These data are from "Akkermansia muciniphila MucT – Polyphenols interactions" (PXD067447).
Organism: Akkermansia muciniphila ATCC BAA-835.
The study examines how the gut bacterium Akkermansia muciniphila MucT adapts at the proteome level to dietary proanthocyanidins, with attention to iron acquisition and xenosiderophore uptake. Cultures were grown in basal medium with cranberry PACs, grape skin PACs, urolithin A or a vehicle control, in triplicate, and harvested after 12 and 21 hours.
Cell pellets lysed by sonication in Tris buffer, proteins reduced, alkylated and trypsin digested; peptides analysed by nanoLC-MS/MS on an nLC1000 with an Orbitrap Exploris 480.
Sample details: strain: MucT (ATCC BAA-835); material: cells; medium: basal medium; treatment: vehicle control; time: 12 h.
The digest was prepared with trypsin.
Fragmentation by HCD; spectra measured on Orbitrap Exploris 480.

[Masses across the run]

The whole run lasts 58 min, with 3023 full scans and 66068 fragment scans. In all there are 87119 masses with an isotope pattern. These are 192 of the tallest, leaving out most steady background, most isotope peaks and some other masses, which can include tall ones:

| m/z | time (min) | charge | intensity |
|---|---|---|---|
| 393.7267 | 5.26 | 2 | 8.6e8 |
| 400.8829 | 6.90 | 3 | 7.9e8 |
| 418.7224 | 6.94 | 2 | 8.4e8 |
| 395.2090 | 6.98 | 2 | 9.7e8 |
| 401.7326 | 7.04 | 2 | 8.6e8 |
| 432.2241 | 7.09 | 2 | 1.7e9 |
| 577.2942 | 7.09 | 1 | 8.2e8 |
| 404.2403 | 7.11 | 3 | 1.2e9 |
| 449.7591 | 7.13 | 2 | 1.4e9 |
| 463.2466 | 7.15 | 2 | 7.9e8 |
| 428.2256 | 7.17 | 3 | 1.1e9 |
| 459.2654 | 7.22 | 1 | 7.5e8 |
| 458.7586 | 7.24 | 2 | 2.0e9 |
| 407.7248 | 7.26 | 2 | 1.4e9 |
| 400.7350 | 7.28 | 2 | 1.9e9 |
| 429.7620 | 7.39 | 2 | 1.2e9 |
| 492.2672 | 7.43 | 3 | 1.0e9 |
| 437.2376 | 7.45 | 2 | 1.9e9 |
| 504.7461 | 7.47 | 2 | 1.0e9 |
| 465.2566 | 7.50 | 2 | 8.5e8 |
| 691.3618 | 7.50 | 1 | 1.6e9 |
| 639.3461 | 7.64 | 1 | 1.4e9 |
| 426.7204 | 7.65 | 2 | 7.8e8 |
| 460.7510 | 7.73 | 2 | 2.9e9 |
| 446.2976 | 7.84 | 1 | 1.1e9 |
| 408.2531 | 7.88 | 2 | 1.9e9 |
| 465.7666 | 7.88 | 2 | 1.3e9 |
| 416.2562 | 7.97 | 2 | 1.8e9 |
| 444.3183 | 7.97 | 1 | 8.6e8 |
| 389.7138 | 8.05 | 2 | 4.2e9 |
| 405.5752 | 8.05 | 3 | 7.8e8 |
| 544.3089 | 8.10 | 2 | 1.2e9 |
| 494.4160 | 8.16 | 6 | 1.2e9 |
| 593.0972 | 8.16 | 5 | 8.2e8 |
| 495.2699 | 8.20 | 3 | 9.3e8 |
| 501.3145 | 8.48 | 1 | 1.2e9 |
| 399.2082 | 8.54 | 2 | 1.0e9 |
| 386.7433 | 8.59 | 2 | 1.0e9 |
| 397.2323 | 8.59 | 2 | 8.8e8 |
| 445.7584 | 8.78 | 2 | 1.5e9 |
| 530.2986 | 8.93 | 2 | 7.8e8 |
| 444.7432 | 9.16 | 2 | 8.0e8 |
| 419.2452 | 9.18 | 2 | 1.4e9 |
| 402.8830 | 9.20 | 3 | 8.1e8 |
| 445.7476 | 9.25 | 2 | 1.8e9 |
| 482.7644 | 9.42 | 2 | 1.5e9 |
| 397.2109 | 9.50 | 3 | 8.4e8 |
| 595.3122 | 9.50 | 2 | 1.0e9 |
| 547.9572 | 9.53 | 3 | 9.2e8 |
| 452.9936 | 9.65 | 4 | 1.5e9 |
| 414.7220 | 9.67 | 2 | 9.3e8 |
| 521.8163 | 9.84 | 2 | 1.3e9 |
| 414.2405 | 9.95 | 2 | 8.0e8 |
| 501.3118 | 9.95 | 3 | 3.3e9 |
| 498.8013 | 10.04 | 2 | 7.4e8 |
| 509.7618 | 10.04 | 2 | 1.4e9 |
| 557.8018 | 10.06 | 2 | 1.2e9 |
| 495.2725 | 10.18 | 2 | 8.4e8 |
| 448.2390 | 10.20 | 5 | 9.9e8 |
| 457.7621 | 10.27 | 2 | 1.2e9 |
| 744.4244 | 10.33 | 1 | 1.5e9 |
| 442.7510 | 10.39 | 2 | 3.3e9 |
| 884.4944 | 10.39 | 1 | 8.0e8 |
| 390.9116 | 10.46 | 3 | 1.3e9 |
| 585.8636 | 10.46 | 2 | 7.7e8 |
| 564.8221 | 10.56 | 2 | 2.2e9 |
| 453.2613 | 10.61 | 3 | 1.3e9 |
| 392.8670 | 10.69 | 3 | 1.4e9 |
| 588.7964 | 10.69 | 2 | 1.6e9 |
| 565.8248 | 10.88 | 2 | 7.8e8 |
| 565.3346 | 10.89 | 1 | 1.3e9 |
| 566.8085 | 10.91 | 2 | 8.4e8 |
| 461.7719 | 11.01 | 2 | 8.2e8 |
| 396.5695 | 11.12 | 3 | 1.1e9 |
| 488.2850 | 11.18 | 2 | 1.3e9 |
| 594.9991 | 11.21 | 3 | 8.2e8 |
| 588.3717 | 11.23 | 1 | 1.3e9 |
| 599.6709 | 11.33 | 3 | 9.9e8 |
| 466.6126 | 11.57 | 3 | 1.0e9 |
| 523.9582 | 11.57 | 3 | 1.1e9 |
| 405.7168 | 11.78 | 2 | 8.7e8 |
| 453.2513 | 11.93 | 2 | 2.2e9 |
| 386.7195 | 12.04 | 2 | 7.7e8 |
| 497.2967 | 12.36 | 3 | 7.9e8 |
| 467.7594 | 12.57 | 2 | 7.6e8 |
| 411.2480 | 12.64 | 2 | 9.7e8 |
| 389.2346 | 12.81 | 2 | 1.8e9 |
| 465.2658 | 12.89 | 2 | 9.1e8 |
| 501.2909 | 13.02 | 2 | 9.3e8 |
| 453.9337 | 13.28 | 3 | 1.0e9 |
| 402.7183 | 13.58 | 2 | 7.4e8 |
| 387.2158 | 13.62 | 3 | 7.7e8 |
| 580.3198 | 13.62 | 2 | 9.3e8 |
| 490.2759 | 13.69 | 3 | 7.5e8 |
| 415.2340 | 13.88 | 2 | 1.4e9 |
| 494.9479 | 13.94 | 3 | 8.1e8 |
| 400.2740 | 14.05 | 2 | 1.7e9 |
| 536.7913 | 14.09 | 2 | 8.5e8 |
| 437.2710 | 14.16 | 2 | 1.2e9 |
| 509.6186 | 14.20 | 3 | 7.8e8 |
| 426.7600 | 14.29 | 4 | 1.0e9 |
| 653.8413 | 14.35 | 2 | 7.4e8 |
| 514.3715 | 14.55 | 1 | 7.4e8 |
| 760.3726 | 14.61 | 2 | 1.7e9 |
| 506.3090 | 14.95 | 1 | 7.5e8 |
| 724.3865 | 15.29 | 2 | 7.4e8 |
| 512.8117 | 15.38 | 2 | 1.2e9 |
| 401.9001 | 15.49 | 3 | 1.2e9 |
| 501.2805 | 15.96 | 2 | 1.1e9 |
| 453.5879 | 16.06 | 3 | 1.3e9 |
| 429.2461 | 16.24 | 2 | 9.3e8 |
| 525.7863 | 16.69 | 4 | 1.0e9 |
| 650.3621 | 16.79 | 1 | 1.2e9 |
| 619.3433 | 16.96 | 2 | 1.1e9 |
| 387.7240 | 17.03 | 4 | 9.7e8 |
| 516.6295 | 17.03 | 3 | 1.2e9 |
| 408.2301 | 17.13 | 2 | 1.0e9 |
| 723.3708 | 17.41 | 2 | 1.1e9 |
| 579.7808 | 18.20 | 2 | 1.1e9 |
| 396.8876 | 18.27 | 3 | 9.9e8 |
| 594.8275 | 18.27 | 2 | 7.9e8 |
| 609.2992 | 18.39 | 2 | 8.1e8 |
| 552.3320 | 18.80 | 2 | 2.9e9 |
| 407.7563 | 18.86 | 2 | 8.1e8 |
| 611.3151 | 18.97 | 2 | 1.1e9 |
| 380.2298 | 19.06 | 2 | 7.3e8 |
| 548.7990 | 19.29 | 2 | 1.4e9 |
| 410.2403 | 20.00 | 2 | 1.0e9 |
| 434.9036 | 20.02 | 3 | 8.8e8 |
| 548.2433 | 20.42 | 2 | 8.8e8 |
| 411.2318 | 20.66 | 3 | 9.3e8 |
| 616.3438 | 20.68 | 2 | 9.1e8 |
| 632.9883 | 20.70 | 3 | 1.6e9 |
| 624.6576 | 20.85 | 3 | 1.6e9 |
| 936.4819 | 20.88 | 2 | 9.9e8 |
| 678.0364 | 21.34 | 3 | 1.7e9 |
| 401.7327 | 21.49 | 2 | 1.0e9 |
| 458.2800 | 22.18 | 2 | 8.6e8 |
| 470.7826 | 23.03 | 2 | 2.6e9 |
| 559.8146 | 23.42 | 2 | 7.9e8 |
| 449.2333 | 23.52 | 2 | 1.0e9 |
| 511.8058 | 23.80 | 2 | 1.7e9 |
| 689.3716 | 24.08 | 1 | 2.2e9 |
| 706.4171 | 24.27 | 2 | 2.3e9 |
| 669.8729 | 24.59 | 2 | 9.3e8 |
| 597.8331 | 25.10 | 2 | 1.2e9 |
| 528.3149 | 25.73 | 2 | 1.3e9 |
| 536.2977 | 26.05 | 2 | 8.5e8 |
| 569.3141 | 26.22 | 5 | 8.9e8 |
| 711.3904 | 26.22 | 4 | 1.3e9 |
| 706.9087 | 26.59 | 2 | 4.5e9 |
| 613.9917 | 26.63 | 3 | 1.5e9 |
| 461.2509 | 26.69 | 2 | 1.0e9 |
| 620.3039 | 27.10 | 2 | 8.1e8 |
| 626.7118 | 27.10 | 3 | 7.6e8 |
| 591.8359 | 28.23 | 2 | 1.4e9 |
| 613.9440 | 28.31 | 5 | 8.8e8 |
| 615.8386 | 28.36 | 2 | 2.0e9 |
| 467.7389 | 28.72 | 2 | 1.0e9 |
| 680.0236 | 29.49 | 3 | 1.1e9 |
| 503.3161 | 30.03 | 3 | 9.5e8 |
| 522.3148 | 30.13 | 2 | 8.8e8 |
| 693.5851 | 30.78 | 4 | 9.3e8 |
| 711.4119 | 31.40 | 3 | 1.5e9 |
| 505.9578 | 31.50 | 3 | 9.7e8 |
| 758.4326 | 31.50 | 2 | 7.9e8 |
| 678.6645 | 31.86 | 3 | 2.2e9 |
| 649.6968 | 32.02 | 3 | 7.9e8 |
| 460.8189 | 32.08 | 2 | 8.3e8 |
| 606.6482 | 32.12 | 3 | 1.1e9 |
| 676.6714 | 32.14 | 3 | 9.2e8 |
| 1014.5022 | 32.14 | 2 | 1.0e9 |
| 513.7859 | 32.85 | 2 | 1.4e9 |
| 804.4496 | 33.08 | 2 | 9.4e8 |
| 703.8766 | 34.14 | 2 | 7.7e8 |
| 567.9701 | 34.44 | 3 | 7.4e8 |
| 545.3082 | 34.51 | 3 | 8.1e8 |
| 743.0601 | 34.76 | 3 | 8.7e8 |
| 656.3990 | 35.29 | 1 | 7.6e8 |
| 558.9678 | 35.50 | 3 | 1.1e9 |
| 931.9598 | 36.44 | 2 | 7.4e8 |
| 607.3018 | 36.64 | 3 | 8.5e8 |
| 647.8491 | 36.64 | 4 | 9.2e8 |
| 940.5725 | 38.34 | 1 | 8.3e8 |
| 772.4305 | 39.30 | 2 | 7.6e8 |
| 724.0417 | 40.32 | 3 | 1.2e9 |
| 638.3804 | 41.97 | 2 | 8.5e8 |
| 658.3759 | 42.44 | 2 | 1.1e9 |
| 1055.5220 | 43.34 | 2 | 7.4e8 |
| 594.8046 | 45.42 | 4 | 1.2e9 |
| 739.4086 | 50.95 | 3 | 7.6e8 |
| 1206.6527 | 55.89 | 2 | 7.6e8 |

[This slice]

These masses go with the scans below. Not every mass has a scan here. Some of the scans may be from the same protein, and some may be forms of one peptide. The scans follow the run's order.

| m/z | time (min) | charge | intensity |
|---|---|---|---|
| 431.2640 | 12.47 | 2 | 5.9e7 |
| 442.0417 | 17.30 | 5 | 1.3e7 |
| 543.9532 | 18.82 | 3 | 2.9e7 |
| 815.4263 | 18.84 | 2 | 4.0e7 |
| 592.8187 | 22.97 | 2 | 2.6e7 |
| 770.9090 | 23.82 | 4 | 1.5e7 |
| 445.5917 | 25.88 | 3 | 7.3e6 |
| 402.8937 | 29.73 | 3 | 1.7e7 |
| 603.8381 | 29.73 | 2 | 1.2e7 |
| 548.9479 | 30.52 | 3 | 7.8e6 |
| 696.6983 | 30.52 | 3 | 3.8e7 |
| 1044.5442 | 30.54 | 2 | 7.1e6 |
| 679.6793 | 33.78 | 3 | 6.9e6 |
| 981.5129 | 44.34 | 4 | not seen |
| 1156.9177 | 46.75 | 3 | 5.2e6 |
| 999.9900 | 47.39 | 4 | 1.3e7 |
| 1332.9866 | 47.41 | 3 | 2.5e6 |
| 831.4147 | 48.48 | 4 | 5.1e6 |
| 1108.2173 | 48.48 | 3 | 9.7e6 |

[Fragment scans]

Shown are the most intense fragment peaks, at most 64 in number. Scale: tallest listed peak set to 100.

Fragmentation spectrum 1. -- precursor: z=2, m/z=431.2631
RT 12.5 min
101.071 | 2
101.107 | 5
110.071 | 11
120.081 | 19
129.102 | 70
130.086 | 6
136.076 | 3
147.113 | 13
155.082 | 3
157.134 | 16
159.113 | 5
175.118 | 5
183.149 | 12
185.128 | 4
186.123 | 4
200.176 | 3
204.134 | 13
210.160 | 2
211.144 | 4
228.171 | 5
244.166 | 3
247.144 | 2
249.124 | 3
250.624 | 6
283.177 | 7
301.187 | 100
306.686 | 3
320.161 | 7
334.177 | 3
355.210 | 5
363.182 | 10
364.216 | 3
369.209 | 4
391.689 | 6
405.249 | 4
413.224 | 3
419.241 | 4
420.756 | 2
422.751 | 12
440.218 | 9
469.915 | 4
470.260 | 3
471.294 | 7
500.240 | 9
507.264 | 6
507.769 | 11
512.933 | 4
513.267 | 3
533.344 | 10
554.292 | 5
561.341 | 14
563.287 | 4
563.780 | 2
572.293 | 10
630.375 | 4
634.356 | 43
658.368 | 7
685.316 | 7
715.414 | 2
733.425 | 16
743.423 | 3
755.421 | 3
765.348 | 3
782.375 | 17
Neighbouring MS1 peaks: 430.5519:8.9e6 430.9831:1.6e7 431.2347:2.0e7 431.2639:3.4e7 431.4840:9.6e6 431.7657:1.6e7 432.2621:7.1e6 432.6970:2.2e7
Explained peaks: 147.113 y1, 204.134 y2, 301.187 y3, 471.294 y5, 634.356 y6, 733.425 y7, 228.171 b2, 561.341 b5, 715.414 b7, 129.102 y1-H2O, 130.086 y1-NH3, 186.123 y2-H2O, 283.177 y3-H2O, 210.160 b2-H2O, 211.144 b2-NH3, 101.107 a1, 200.176 a2, 533.344 a5, 422.751 precursor-NH3 2+, 155.082 internal PG, 320.161 internal VYG, 334.177 internal YGI, 136.076 Imm-Y
Hits:
#1 KVYGIPGK (99%)
Looks chimeric with: ALEKRPFPPGQHGMR [z=4] - 175.118 y1, 185.128 b2, 363.182 y3, 500.240 y4, 685.316 y6, 782.375 y7

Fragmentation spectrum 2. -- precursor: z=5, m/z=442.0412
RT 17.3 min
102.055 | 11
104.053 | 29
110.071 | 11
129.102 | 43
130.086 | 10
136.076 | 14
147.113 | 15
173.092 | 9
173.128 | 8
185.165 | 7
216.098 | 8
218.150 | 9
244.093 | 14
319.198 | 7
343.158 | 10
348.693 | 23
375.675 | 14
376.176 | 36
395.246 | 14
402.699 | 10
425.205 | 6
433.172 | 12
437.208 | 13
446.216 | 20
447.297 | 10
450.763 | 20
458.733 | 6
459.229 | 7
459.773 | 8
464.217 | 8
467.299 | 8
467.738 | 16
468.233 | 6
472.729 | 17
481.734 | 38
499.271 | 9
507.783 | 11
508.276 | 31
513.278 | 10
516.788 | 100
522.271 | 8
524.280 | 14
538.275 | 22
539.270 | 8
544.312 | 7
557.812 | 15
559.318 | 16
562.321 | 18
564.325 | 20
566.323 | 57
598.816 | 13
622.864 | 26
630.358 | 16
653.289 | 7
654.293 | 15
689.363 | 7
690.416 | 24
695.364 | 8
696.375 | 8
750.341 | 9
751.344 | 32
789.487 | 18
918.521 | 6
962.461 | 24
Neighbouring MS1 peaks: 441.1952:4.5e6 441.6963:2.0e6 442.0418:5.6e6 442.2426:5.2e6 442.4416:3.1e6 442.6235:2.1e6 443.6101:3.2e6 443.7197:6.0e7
Explained peaks: -
Hits: no peptide assigned

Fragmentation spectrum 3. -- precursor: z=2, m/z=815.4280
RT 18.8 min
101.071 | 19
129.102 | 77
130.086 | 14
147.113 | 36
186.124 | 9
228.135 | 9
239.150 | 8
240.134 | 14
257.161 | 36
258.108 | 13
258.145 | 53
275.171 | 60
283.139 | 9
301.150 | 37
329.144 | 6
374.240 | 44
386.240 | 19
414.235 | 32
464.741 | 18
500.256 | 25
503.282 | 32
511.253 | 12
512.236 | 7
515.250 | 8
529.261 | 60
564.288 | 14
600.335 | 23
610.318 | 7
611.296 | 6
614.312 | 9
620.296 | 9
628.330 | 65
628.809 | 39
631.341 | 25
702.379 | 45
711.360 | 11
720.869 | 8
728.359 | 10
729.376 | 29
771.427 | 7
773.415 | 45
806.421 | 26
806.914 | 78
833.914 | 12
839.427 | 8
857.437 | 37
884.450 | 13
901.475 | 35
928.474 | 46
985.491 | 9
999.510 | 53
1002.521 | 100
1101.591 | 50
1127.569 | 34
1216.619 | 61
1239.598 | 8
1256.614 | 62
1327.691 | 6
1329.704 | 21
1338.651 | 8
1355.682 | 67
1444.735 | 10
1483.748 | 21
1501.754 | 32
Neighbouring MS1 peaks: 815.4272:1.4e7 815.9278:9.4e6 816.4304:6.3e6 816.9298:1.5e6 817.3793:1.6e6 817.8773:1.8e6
Explained peaks: 147.113 y1, 275.171 y2, 374.240 y3, 503.282 y4, 631.341 y5, 702.379 y6, 773.415 y7, 901.475 y8, 1002.521 y9, 1101.591 y10, 1216.619 y11, 1329.704 y12, 1444.735 y13, 1501.754 y14, 186.124 b2, 301.150 b3, 414.235 b4, 529.261 b5, 628.330 b6, 729.376 b7, 857.437 b8, 928.474 b9, 464.741 b9 2+, 999.510 b10, 500.256 b10 2+, 1127.569 b11, 564.288 b11 2+, 1256.614 b12, 628.809 b12 2+, 1355.682 b13, 1483.748 b14, 129.102 y1-H2O, 130.086 y1-NH3, 257.161 y2-H2O, 258.145 y2-NH3, 614.312 y5-NH3, 884.450 y8-NH3, 985.491 y9-NH3, 283.139 b3-H2O, 511.253 b5-H2O, 512.236 b5-NH3, 610.318 b6-H2O, 839.427 b8-H2O, 620.296 b12-NH3 2+, 1338.651 b13-NH3, 386.240 a4, 600.335 a6, 1327.691 a13, 806.421 precursor-H2O 2+, 806.914 precursor-NH3 2+, 228.135 internal VQ, 258.108 internal QE, 329.144 internal AQE, 101.071 Imm-Q
Hits:
#1 KGDIDVTQAAQEVQK (99%)

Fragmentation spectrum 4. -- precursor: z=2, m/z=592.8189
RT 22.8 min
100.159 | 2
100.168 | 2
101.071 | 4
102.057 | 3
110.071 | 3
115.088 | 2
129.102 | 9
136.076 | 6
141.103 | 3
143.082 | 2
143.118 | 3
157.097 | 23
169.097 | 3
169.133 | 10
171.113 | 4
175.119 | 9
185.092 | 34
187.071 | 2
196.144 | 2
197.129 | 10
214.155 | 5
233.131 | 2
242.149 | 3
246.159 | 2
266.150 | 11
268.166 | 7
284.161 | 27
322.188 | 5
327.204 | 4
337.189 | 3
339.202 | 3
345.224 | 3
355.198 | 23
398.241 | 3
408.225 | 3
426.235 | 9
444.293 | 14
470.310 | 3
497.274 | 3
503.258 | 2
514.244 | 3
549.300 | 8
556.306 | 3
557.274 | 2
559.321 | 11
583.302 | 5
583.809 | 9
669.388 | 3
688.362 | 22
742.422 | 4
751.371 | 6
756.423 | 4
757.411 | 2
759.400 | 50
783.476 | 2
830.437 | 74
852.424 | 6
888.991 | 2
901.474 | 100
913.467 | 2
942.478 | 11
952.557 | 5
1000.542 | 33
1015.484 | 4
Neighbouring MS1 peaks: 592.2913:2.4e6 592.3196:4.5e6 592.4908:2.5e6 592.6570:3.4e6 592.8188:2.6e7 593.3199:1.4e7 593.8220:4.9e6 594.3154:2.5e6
Explained peaks: 175.119 y1, 246.159 y2, 345.224 y3, 444.293 y4, 559.321 y5, 688.362 y6, 759.400 y7, 830.437 y8, 901.474 y9, 1000.542 y10, 549.300 y11 2+, 185.092 b2, 284.161 b3, 355.198 b4, 426.235 b5, 497.274 b6, 266.150 b3-H2O, 337.189 b4-H2O, 408.225 b5-H2O, 157.097 a2, 327.204 a4, 398.241 a5, 583.809 precursor-H2O 2+, 115.088 internal AA-CO, 143.082 internal AA, 143.118 internal VA-CO, 169.133 internal PV-CO, 171.113 internal VA, 197.129 internal PV, 242.149 internal VAA, 268.166 internal PVA, 339.202 internal PVAA, 102.057 Imm-E
Hits:
#1 SPVAAAEDVVAR (99%)

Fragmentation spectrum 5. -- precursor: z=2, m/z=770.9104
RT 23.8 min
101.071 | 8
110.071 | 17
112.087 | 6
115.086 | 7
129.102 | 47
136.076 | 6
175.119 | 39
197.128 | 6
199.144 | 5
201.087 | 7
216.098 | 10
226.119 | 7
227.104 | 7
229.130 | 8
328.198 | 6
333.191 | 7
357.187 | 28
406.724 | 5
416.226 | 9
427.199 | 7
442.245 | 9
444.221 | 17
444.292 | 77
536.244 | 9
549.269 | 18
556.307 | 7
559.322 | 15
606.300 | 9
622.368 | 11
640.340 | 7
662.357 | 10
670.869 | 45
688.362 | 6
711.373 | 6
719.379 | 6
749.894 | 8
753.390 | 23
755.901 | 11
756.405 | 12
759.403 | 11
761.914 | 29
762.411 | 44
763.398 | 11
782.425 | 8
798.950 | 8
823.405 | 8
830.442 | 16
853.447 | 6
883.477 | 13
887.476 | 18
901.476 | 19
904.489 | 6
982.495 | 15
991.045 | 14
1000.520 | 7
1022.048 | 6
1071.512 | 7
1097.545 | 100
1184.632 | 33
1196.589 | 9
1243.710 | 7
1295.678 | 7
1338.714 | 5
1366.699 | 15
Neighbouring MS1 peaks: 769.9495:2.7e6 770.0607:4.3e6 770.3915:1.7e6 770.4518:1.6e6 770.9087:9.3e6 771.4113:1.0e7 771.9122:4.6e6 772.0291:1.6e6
Against scan 4, the neutral mass is about 356.18 Da heavier. Recurring here: scan 4's y1, y4, y5, y6, y7, y8 and y9. Moved by the same mass: scan 4's b3 to 640.340 (b6 here), b4 to 711.373 (b7 here), b5 to 782.425 (b8 here), b6 to 853.447 (b9 here).
Explained peaks: 175.119 y1, 444.292 y4, 559.322 y5, 688.362 y6, 759.403 y7, 830.442 y8, 901.476 y9, 1184.632 y12, 670.869 y13 2+, 201.087 b2, 357.187 b3, 444.221 b4, 640.340 b6, 711.373 b7, 782.425 b8, 853.447 b9, 982.495 b10, 549.269 b11 2+, 1196.589 b12, 1295.678 b13, 1366.699 b14, 229.130 y2-NH3, 328.198 y3-NH3, 406.724 y8-H2O 2+, 883.477 y9-H2O, 662.357 y13-NH3 2+, 427.199 b4-NH3, 416.226 a4, 761.914 precursor-H2O 2+, 197.128 internal PV, 199.144 internal VV, 112.087 Imm-R-NH3, 762.411 precursor-H2O 2+ iso1
Hits:
#1 AERSPVAAAEDVVAR (99%)

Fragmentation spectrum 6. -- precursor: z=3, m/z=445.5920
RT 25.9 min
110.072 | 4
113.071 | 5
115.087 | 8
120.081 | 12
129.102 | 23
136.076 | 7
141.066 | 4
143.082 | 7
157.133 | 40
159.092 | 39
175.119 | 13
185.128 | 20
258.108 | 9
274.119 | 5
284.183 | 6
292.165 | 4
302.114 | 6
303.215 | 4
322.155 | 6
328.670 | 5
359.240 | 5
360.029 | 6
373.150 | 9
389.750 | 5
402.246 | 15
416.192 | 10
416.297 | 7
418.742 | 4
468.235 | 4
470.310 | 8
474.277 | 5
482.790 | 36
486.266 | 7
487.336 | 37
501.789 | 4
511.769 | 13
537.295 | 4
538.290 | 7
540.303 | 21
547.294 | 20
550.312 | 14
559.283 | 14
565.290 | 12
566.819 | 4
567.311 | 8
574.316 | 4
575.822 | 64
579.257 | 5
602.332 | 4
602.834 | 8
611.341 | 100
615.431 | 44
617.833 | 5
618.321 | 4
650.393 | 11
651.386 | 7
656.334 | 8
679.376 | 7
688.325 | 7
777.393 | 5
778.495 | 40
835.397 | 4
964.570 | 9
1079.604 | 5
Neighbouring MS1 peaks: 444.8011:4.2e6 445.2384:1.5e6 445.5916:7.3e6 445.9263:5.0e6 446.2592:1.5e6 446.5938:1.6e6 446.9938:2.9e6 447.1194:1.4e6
Explained peaks: 303.215 y2, 416.297 y3, 487.336 y4, 615.431 y5, 778.495 y6, 389.750 y6 2+, 964.570 y7, 482.790 y7 2+, 1079.604 y8, 540.303 y8 2+, 575.822 y9 2+, 611.341 y10 2+, 185.128 b2, 129.102 y1-H2O, 470.310 y4-NH3, 474.277 y7-NH3 2+, 566.819 y9-H2O 2+, 567.311 y9-NH3 2+, 602.332 y10-H2O 2+, 157.133 a2, 115.087 internal AA-CO, 143.082 internal AA, 258.108 internal AAD, 274.119 internal DW-CO, 292.165 internal YK, 302.114 internal DW, 373.150 internal ADW, 136.076 Imm-Y, 159.092 Imm-W
Hits:
#1 LAADWYKALRK (99%)

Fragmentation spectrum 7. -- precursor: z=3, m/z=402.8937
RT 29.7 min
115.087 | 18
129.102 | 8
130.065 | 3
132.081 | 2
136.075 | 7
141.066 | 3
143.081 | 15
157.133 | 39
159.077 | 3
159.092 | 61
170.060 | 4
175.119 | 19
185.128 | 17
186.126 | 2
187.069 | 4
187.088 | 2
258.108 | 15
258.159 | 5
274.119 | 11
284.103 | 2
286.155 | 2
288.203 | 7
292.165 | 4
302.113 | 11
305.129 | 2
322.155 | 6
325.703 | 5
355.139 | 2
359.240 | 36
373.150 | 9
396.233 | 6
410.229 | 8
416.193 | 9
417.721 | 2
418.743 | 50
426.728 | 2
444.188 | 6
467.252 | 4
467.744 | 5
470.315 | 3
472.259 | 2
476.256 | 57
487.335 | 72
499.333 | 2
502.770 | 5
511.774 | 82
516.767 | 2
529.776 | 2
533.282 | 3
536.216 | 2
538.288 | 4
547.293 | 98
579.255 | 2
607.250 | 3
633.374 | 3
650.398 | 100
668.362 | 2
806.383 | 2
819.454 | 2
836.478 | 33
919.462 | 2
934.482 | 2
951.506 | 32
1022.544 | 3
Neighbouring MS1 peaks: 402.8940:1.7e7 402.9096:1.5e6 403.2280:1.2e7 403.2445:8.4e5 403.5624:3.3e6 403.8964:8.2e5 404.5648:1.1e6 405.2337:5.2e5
Compared with scan 6, this peptide measures about 128.09 Da lighter. Recurring here: that scan's b2. Shifted by that mass: scan 6's y2 to 175.119 (y1 here), y3 to 288.203 (y2 here), y4 to 359.240 (y3 here), y5 to 487.335 (y4 here), y6 to 650.398 (y5 here).
Explained peaks: 175.119 y1, 288.203 y2, 359.240 y3, 487.335 y4, 650.398 y5, 325.703 y5 2+, 836.478 y6, 418.743 y6 2+, 951.506 y7, 476.256 y7 2+, 1022.544 y8, 511.774 y8 2+, 547.293 y9 2+, 185.128 b2, 919.462 b8, 633.374 y5-NH3, 819.454 y6-NH3, 410.229 y6-NH3 2+, 934.482 y7-NH3, 467.252 y7-H2O 2+, 467.744 y7-NH3 2+, 502.770 y8-H2O 2+, 538.288 y9-H2O 2+, 157.133 a2, 115.087 internal AA-CO, 143.081 internal AA, 159.077 internal AD-CO, 187.069 internal AD, 258.108 internal AAD, 274.119 internal DW-CO, 292.165 internal YK, 302.113 internal DW, 373.150 internal ADW, 444.188 internal AADW, 536.216 internal ADWY, 136.075 Imm-Y, 159.092 Imm-W
Hits:
#1 LAADWYKALR (99%)

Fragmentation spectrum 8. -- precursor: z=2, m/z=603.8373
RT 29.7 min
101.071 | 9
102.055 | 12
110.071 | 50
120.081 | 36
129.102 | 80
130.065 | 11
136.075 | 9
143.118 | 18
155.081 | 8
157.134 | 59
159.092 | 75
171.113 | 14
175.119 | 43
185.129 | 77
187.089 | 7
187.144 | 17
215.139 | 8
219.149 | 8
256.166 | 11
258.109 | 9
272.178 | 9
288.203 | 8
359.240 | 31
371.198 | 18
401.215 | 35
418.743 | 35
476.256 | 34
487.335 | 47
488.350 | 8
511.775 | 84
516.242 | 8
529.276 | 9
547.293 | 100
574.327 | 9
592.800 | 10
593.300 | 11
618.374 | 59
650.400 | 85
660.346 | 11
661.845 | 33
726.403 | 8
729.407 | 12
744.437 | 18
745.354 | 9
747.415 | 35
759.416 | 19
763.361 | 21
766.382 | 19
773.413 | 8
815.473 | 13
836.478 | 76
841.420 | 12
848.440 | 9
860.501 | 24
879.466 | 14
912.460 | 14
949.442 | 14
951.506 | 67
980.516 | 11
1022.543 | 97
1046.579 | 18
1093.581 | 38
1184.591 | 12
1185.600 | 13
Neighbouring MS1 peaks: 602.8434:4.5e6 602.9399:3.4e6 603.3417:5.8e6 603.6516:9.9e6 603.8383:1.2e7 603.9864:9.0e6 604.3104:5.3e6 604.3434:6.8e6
The same neutral mass as scan 7, at another charge and at about the same time. Shared peaks include that scan's y5, y6, y6 2+, y7, y7 2+, y8, y8 2+ and y9 2+.
Explained peaks: 175.119 y1, 288.203 y2, 359.240 y3, 487.335 y4, 650.400 y5, 836.478 y6, 418.743 y6 2+, 951.506 y7, 476.256 y7 2+, 1022.543 y8, 511.775 y8 2+, 1093.581 y9, 547.293 y9 2+, 185.129 b2, 256.166 b3, 157.134 a2, 258.109 internal AAD, 136.075 Imm-Y, 159.092 Imm-W
Hits:
#1 LAADWYKALR (99%)
Looks chimeric with: FKDGDTVWIEPFRAK [z=3] - 618.374 y5, 747.415 y6, 763.361 b7, 860.501 y7, 949.442 b8, 1046.579 y8

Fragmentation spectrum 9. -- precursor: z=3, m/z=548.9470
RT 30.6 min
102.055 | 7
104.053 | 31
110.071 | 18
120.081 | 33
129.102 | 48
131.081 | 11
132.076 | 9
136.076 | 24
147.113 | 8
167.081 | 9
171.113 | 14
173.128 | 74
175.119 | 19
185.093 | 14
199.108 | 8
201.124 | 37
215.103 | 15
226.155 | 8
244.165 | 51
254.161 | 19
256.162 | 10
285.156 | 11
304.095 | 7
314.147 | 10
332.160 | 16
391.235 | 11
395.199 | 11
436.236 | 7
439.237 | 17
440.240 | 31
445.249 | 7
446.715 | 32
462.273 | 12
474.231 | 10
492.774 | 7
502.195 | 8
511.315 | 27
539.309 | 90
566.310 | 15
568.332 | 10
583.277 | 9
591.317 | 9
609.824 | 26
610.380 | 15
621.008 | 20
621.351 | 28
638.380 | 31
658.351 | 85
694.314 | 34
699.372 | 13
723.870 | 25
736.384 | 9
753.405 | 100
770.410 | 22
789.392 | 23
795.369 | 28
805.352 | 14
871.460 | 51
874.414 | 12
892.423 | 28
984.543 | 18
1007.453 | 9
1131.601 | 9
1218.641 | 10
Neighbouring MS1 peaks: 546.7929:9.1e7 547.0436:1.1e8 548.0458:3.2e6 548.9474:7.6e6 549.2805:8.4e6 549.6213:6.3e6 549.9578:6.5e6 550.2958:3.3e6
Explained peaks: 147.113 y1, 244.165 y2, 391.235 y3, 462.273 y4, 591.317 y5, 694.314 y6, 795.369 y7, 892.423 y8, 446.715 y8 2+, 1007.453 y9, 254.161 b2, 440.240 b3, 539.309 b4, 638.380 b5, 753.405 b6, 129.102 y1-H2O, 226.155 y2-H2O, 445.249 y4-NH3, 874.414 y8-H2O, 621.351 b5-NH3, 736.384 b6-NH3, 583.277 b10-H2O 2+, 511.315 a4, 610.380 a5, 171.113 internal PT-CO, 199.108 internal PT, 215.103 internal VD, 304.095 internal CEA, 502.195 internal PTCEA, 102.055 Imm-E, 120.081 Imm-F
Hits:
#1 RPWVVDPTCEAFPK (99%)

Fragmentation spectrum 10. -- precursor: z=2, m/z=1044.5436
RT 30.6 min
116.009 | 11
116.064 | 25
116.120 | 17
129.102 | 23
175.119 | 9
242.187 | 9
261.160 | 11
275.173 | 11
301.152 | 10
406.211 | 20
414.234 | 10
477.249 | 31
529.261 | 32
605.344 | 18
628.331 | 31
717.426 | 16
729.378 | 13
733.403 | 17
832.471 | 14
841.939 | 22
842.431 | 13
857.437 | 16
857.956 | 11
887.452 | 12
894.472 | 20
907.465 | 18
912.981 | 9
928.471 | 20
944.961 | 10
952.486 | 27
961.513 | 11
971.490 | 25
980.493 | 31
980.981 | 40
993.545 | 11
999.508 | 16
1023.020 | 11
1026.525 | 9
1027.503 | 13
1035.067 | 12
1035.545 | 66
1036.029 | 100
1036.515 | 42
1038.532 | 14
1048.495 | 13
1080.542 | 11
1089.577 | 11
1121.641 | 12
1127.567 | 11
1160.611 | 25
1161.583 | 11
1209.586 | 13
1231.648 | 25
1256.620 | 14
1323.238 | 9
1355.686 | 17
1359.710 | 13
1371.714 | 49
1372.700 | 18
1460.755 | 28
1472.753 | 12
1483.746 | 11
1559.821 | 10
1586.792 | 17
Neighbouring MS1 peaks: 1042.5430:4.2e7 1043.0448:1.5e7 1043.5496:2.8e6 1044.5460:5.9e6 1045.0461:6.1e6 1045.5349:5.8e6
Compared with scan 3, this peptide measures about 458.23 Da heavier. Recurring here: scan 3's b8, b9, b10, b11, b12, b13, b14 and y2. Moved by the same mass: that scan's y1 to 605.344 (y5 here), y3 to 832.471 (y7 here), y4 to 961.513 (y8 here), y5 to 1089.577 (y9 here), y6 to 1160.611 (y10 here).
Explained peaks: 275.173 y2, 406.211 y3, 477.249 y4, 605.344 y5, 733.403 y6, 832.471 y7, 961.513 y8, 1089.577 y9, 1160.611 y10, 1231.648 y11, 1359.710 y12, 1460.755 y13, 1559.821 y14, 894.472 y16 2+, 980.493 y18 2+, 301.152 b3, 414.234 b4, 529.261 b5, 628.331 b6, 729.378 b7, 857.437 b8, 928.471 b9, 999.508 b10, 1127.567 b11, 1256.620 b12, 1355.686 b13, 1483.746 b14, 841.939 b16 2+, 907.465 b17 2+, 971.490 b18 2+, 129.102 y1-H2O, 1035.545 precursor-H2O 2+, 1036.029 precursor-NH3 2+
Hits:
#1 KGDIDVTQAAQEVQKAMQK (99%)

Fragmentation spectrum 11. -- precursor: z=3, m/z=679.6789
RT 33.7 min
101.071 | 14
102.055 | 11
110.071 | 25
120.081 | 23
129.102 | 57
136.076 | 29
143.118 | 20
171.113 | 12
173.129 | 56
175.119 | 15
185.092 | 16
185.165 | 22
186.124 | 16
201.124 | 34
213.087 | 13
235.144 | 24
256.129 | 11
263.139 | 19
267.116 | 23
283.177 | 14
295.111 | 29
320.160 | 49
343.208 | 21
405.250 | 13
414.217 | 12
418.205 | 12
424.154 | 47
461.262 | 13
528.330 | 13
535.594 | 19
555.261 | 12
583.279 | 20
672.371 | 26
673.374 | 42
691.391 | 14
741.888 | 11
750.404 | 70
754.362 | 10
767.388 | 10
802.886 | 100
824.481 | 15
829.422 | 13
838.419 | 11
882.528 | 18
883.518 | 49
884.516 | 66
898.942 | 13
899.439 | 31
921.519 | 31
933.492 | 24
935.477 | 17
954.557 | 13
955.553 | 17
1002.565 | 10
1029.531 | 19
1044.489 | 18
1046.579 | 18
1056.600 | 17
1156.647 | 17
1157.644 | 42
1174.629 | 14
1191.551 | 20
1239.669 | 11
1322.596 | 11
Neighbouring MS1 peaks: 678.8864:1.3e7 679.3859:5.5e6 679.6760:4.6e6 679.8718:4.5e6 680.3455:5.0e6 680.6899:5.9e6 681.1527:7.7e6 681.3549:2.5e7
Explained peaks: 175.119 y1, 418.205 y4, 555.261 y5, 1044.489 y10, 1191.551 y11, 1322.596 y12, 754.362 y14 2+, 802.886 y15 2+, 263.139 b2, 320.160 b3, 829.422 b8-NH3, 235.144 a2, 283.177 internal PGK, 414.217 internal PGKM, 102.055 Imm-E, 110.071 Imm-H, 120.081 Imm-F, 136.076 Imm-Y
Hits:
#1 VYGIPGKMFGGDLFHEGGR (90%)

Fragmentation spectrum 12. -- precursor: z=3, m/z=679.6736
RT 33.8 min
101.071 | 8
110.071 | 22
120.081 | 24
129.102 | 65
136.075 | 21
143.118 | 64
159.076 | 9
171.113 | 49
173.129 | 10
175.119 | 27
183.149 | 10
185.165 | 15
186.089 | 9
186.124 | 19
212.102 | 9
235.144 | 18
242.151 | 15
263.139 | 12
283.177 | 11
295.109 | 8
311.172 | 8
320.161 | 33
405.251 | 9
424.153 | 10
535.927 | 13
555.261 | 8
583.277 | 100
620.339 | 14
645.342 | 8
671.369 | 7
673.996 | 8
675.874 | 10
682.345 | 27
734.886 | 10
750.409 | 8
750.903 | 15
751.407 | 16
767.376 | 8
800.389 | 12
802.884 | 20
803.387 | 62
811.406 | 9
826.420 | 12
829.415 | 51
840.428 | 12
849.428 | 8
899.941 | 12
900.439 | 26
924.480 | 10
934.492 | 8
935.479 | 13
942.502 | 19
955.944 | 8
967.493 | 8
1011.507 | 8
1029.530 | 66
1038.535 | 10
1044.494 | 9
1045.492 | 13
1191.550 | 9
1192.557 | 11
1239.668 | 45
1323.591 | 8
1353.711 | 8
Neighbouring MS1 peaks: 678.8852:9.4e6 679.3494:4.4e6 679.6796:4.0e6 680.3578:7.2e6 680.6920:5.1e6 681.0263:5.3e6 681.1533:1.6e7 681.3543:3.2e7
Same precursor as scan 11 and at about the same time. The peaks in common include that scan's b2, b3, y1, y5, y10, y11 and y15 2+.
Explained peaks: 175.119 y1, 555.261 y5, 1044.494 y10, 1191.550 y11, 802.884 y15 2+, 263.139 b2, 320.161 b3, 235.144 a2, 673.996 precursor-NH3 3+, 283.177 internal PGK, 110.071 Imm-H, 120.081 Imm-F, 136.075 Imm-Y, 1192.557 y11 iso1
Hits:
#1 VYGIPGKMFGGDLFHEGGR (90%)

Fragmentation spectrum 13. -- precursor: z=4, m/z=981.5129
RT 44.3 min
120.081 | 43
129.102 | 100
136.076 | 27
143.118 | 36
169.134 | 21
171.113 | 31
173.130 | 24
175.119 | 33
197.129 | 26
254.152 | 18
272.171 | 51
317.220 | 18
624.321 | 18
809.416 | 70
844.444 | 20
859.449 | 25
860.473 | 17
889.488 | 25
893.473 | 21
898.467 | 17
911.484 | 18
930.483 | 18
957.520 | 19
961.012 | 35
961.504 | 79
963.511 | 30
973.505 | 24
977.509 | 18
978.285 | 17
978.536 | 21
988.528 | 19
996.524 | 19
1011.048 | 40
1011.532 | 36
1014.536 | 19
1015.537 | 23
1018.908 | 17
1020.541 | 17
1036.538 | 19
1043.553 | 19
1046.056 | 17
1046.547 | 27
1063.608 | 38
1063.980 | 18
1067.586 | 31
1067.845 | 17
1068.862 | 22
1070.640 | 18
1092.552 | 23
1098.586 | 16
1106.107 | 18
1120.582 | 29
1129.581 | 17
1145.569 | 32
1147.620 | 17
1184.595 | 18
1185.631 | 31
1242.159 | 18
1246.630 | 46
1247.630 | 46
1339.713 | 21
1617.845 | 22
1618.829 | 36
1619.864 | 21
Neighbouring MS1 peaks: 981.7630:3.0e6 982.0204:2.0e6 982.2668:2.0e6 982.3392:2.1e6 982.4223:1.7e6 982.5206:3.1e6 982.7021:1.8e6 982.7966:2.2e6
Explained peaks: 317.220 y3, 1617.845 y14, 809.416 y14 2+, 961.012 y17 2+, 1120.582 y20 2+, 1184.595 y21 2+, 844.444 b7, 957.520 b8, 1014.536 b9, 1145.569 b10, 1246.630 b11, 129.102 y1-H2O, 996.524 b9-H2O, 120.081 Imm-F, 136.076 Imm-Y, 1015.537 b9 iso1, 1247.630 b11 iso1
Hits:
#1 IVSRMEQLGMTPVLQGYVGFVPSDFQENVRIDGLK (90%)

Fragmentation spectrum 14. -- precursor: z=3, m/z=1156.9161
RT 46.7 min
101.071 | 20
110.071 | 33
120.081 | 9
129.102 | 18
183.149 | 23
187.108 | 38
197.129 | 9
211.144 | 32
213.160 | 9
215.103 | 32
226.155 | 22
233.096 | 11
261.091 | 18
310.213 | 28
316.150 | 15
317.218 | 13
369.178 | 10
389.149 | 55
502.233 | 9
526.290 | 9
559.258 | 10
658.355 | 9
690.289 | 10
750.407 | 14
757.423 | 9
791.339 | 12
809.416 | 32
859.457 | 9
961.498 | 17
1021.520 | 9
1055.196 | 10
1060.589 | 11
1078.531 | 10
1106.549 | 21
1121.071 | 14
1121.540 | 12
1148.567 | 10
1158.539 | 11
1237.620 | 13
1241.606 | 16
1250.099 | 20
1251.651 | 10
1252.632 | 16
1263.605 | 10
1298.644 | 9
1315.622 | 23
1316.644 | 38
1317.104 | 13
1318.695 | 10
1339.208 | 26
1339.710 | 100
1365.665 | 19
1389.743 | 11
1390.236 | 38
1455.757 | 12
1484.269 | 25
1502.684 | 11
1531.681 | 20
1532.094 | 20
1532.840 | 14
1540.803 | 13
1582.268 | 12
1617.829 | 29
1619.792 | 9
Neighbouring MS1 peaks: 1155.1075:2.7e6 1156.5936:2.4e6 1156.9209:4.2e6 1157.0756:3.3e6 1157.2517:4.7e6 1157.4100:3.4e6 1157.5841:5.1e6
Explained peaks: -
Hits: none found

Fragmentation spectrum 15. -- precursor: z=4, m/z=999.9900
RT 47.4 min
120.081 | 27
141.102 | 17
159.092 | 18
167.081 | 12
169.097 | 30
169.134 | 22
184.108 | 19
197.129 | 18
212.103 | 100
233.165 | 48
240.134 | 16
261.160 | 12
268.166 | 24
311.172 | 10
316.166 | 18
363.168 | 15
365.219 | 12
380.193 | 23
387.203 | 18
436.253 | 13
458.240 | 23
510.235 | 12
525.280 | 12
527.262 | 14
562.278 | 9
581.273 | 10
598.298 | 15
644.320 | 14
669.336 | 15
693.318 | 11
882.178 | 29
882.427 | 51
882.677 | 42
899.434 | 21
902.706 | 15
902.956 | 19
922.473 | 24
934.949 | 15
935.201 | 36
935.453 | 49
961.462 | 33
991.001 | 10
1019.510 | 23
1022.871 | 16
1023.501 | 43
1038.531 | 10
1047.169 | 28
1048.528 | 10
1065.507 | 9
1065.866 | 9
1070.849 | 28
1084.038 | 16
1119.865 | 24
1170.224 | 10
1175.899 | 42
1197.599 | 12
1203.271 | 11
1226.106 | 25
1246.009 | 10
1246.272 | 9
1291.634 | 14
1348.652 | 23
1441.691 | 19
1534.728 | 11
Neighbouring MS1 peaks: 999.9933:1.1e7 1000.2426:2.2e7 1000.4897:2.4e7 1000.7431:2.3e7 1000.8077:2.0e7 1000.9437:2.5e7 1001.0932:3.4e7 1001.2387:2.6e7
Explained peaks: 562.278 y5, 693.318 y6, 935.453 y8, 922.473 y17 2+, 991.001 y18 2+, 1019.510 y19 2+, 1084.038 y20 2+, 1197.599 y22 2+, 1226.106 y23 2+, 1291.634 y24 2+, 1348.652 y25 2+, 899.434 y25 3+, 1441.691 y26 2+, 961.462 y26 3+, 1534.728 y27 2+, 1023.501 y27 3+, 1047.169 y28 3+, 1070.849 y29 3+, 1119.865 y30 3+, 1175.899 y32 3+, 1246.272 y34 3+, 934.949 y34 4+, 261.160 b2, 644.320 y11-NH3 2+, 233.165 a2, 141.102 internal PA-CO, 169.097 internal PA, 184.108 internal PN-CO, 212.103 internal PN, 268.166 internal GPL, 316.166 internal PAF, 380.193 internal PNPA, 387.203 internal PAFA, 458.240 internal PAFAA, 527.262 internal PNPAF, 598.298 internal PNPAFA, 120.081 Imm-F, 159.092 Imm-W, 935.201 y34 4+ iso1
Hits:
#1 FIPNPAFAAWWNMGNLEGHGGPLSQQQINKMAQMGR (99%)

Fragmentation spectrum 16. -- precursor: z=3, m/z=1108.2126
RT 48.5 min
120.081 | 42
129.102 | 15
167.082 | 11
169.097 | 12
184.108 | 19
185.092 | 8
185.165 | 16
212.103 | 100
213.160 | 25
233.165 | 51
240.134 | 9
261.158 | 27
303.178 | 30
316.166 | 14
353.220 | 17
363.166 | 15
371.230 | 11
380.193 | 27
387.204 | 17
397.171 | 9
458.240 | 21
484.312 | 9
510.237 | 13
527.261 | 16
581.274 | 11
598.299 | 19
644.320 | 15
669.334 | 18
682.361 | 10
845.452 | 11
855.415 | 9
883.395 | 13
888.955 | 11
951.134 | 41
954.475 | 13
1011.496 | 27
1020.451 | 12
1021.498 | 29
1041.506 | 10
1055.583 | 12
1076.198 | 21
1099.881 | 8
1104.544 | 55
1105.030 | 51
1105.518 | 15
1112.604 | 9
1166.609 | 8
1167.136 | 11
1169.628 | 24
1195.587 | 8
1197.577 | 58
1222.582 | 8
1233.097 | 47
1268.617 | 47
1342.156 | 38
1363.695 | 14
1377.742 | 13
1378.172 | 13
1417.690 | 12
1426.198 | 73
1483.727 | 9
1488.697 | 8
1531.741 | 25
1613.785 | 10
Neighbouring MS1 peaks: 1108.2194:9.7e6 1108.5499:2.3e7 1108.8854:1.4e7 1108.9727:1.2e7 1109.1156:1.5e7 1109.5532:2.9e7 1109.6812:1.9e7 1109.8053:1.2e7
Relative to scan 15, the neutral mass is about 674.31 Da lighter. The peaks in common include that scan's b2. Moved by the same mass, divided by the ion's charge: scan 15's y19 2+ to 682.361 (y13 2+ here), y23 2+ to 888.955 (y17 2+ here), y24 2+ to 954.475 (y18 2+ here), y25 2+ to 1011.496 (y19 2+ here), y26 2+ to 1104.544 (y20 2+ here).
Explained peaks: 845.452 y7, 1055.583 y9, 1112.604 y10, 1169.628 y11, 1363.695 y13, 682.361 y13 2+, 888.955 y17 2+, 954.475 y18 2+, 1011.496 y19 2+, 1104.544 y20 2+, 1197.577 y21 2+, 1233.097 y22 2+, 1268.617 y23 2+, 1342.156 y24 2+, 1426.198 y26 2+, 1021.498 y28 3+, 261.158 b2, 1531.741 b28 2+, 129.102 y1-H2O, 1417.690 y26-NH3 2+, 233.165 a2, 169.097 internal PA, 184.108 internal PN-CO, 212.103 internal PN, 316.166 internal PAF, 380.193 internal PNPA, 387.204 internal PAFA, 458.240 internal PAFAA, 527.261 internal PNPAF, 598.299 internal PNPAFA, 644.320 internal PAFAAW, 120.081 Imm-F
Hits:
#1 FIPNPAFAAWWNMGNLEGHGGPLSQQQINK (99%)

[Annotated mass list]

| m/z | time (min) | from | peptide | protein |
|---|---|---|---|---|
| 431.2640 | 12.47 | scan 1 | KVYGIPGK | Alpha-N-acetylglucosaminidase (B2URG0) |
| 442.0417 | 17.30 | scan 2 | unlabelled | - |
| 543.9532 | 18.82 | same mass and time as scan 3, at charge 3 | KGDIDVTQAAQEVQK | Alpha-N-acetylglucosaminidase (B2URG0) |
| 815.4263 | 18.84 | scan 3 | KGDIDVTQAAQEVQK | Alpha-N-acetylglucosaminidase (B2URG0) |
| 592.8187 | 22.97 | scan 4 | SPVAAAEDVVAR | Alpha-N-acetylglucosaminidase (B2URG0) |
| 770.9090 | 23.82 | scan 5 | AERSPVAAAEDVVAR | Alpha-N-acetylglucosaminidase (B2URG0) |
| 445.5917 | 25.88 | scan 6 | LAADWYKALRK | Alpha-N-acetylglucosaminidase (B2URG0) |
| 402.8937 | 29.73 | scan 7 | LAADWYKALR | Alpha-N-acetylglucosaminidase (B2URG0) |
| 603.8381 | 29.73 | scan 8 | LAADWYKALR | Alpha-N-acetylglucosaminidase (B2URG0) |
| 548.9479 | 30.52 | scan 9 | RPWVVDPTCEAFPK | Alpha-N-acetylglucosaminidase (B2URG0) |
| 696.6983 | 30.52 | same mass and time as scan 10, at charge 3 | KGDIDVTQAAQEVQKAMQK | Alpha-N-acetylglucosaminidase (B2URG0) |
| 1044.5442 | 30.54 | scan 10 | KGDIDVTQAAQEVQKAMQK | Alpha-N-acetylglucosaminidase (B2URG0) |
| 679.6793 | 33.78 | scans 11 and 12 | VYGIPGKMFGGDLFHEGGR | Alpha-N-acetylglucosaminidase (B2URG0) |
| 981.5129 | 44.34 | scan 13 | IVSRMEQLGMTPVLQGYVGFVPSDFQENVRIDGLK | Alpha-N-acetylglucosaminidase (B2URG0) |
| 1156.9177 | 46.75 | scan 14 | unlabelled | - |
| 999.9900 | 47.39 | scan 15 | FIPNPAFAAWWNMGNLEGHGGPLSQQQINKMAQMGR | Alpha-N-acetylglucosaminidase (B2URG0) |
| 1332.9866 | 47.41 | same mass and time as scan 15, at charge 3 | FIPNPAFAAWWNMGNLEGHGGPLSQQQINKMAQMGR | Alpha-N-acetylglucosaminidase (B2URG0) |
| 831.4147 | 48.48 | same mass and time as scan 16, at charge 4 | FIPNPAFAAWWNMGNLEGHGGPLSQQQINK | Alpha-N-acetylglucosaminidase (B2URG0) |
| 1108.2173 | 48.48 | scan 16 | FIPNPAFAAWWNMGNLEGHGGPLSQQQINK | Alpha-N-acetylglucosaminidase (B2URG0) |

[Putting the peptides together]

- Scans 1, 3, 4, 5, 6, 7, 8, 9, 10, 11, 12, 13, 15 and 16: 12 peptides of Alpha-N-acetylglucosaminidase (Amuc_1220, B2URG0). These scans cover residues 25-39, 186-221, 223-257 and 269-331 of its 852 residues.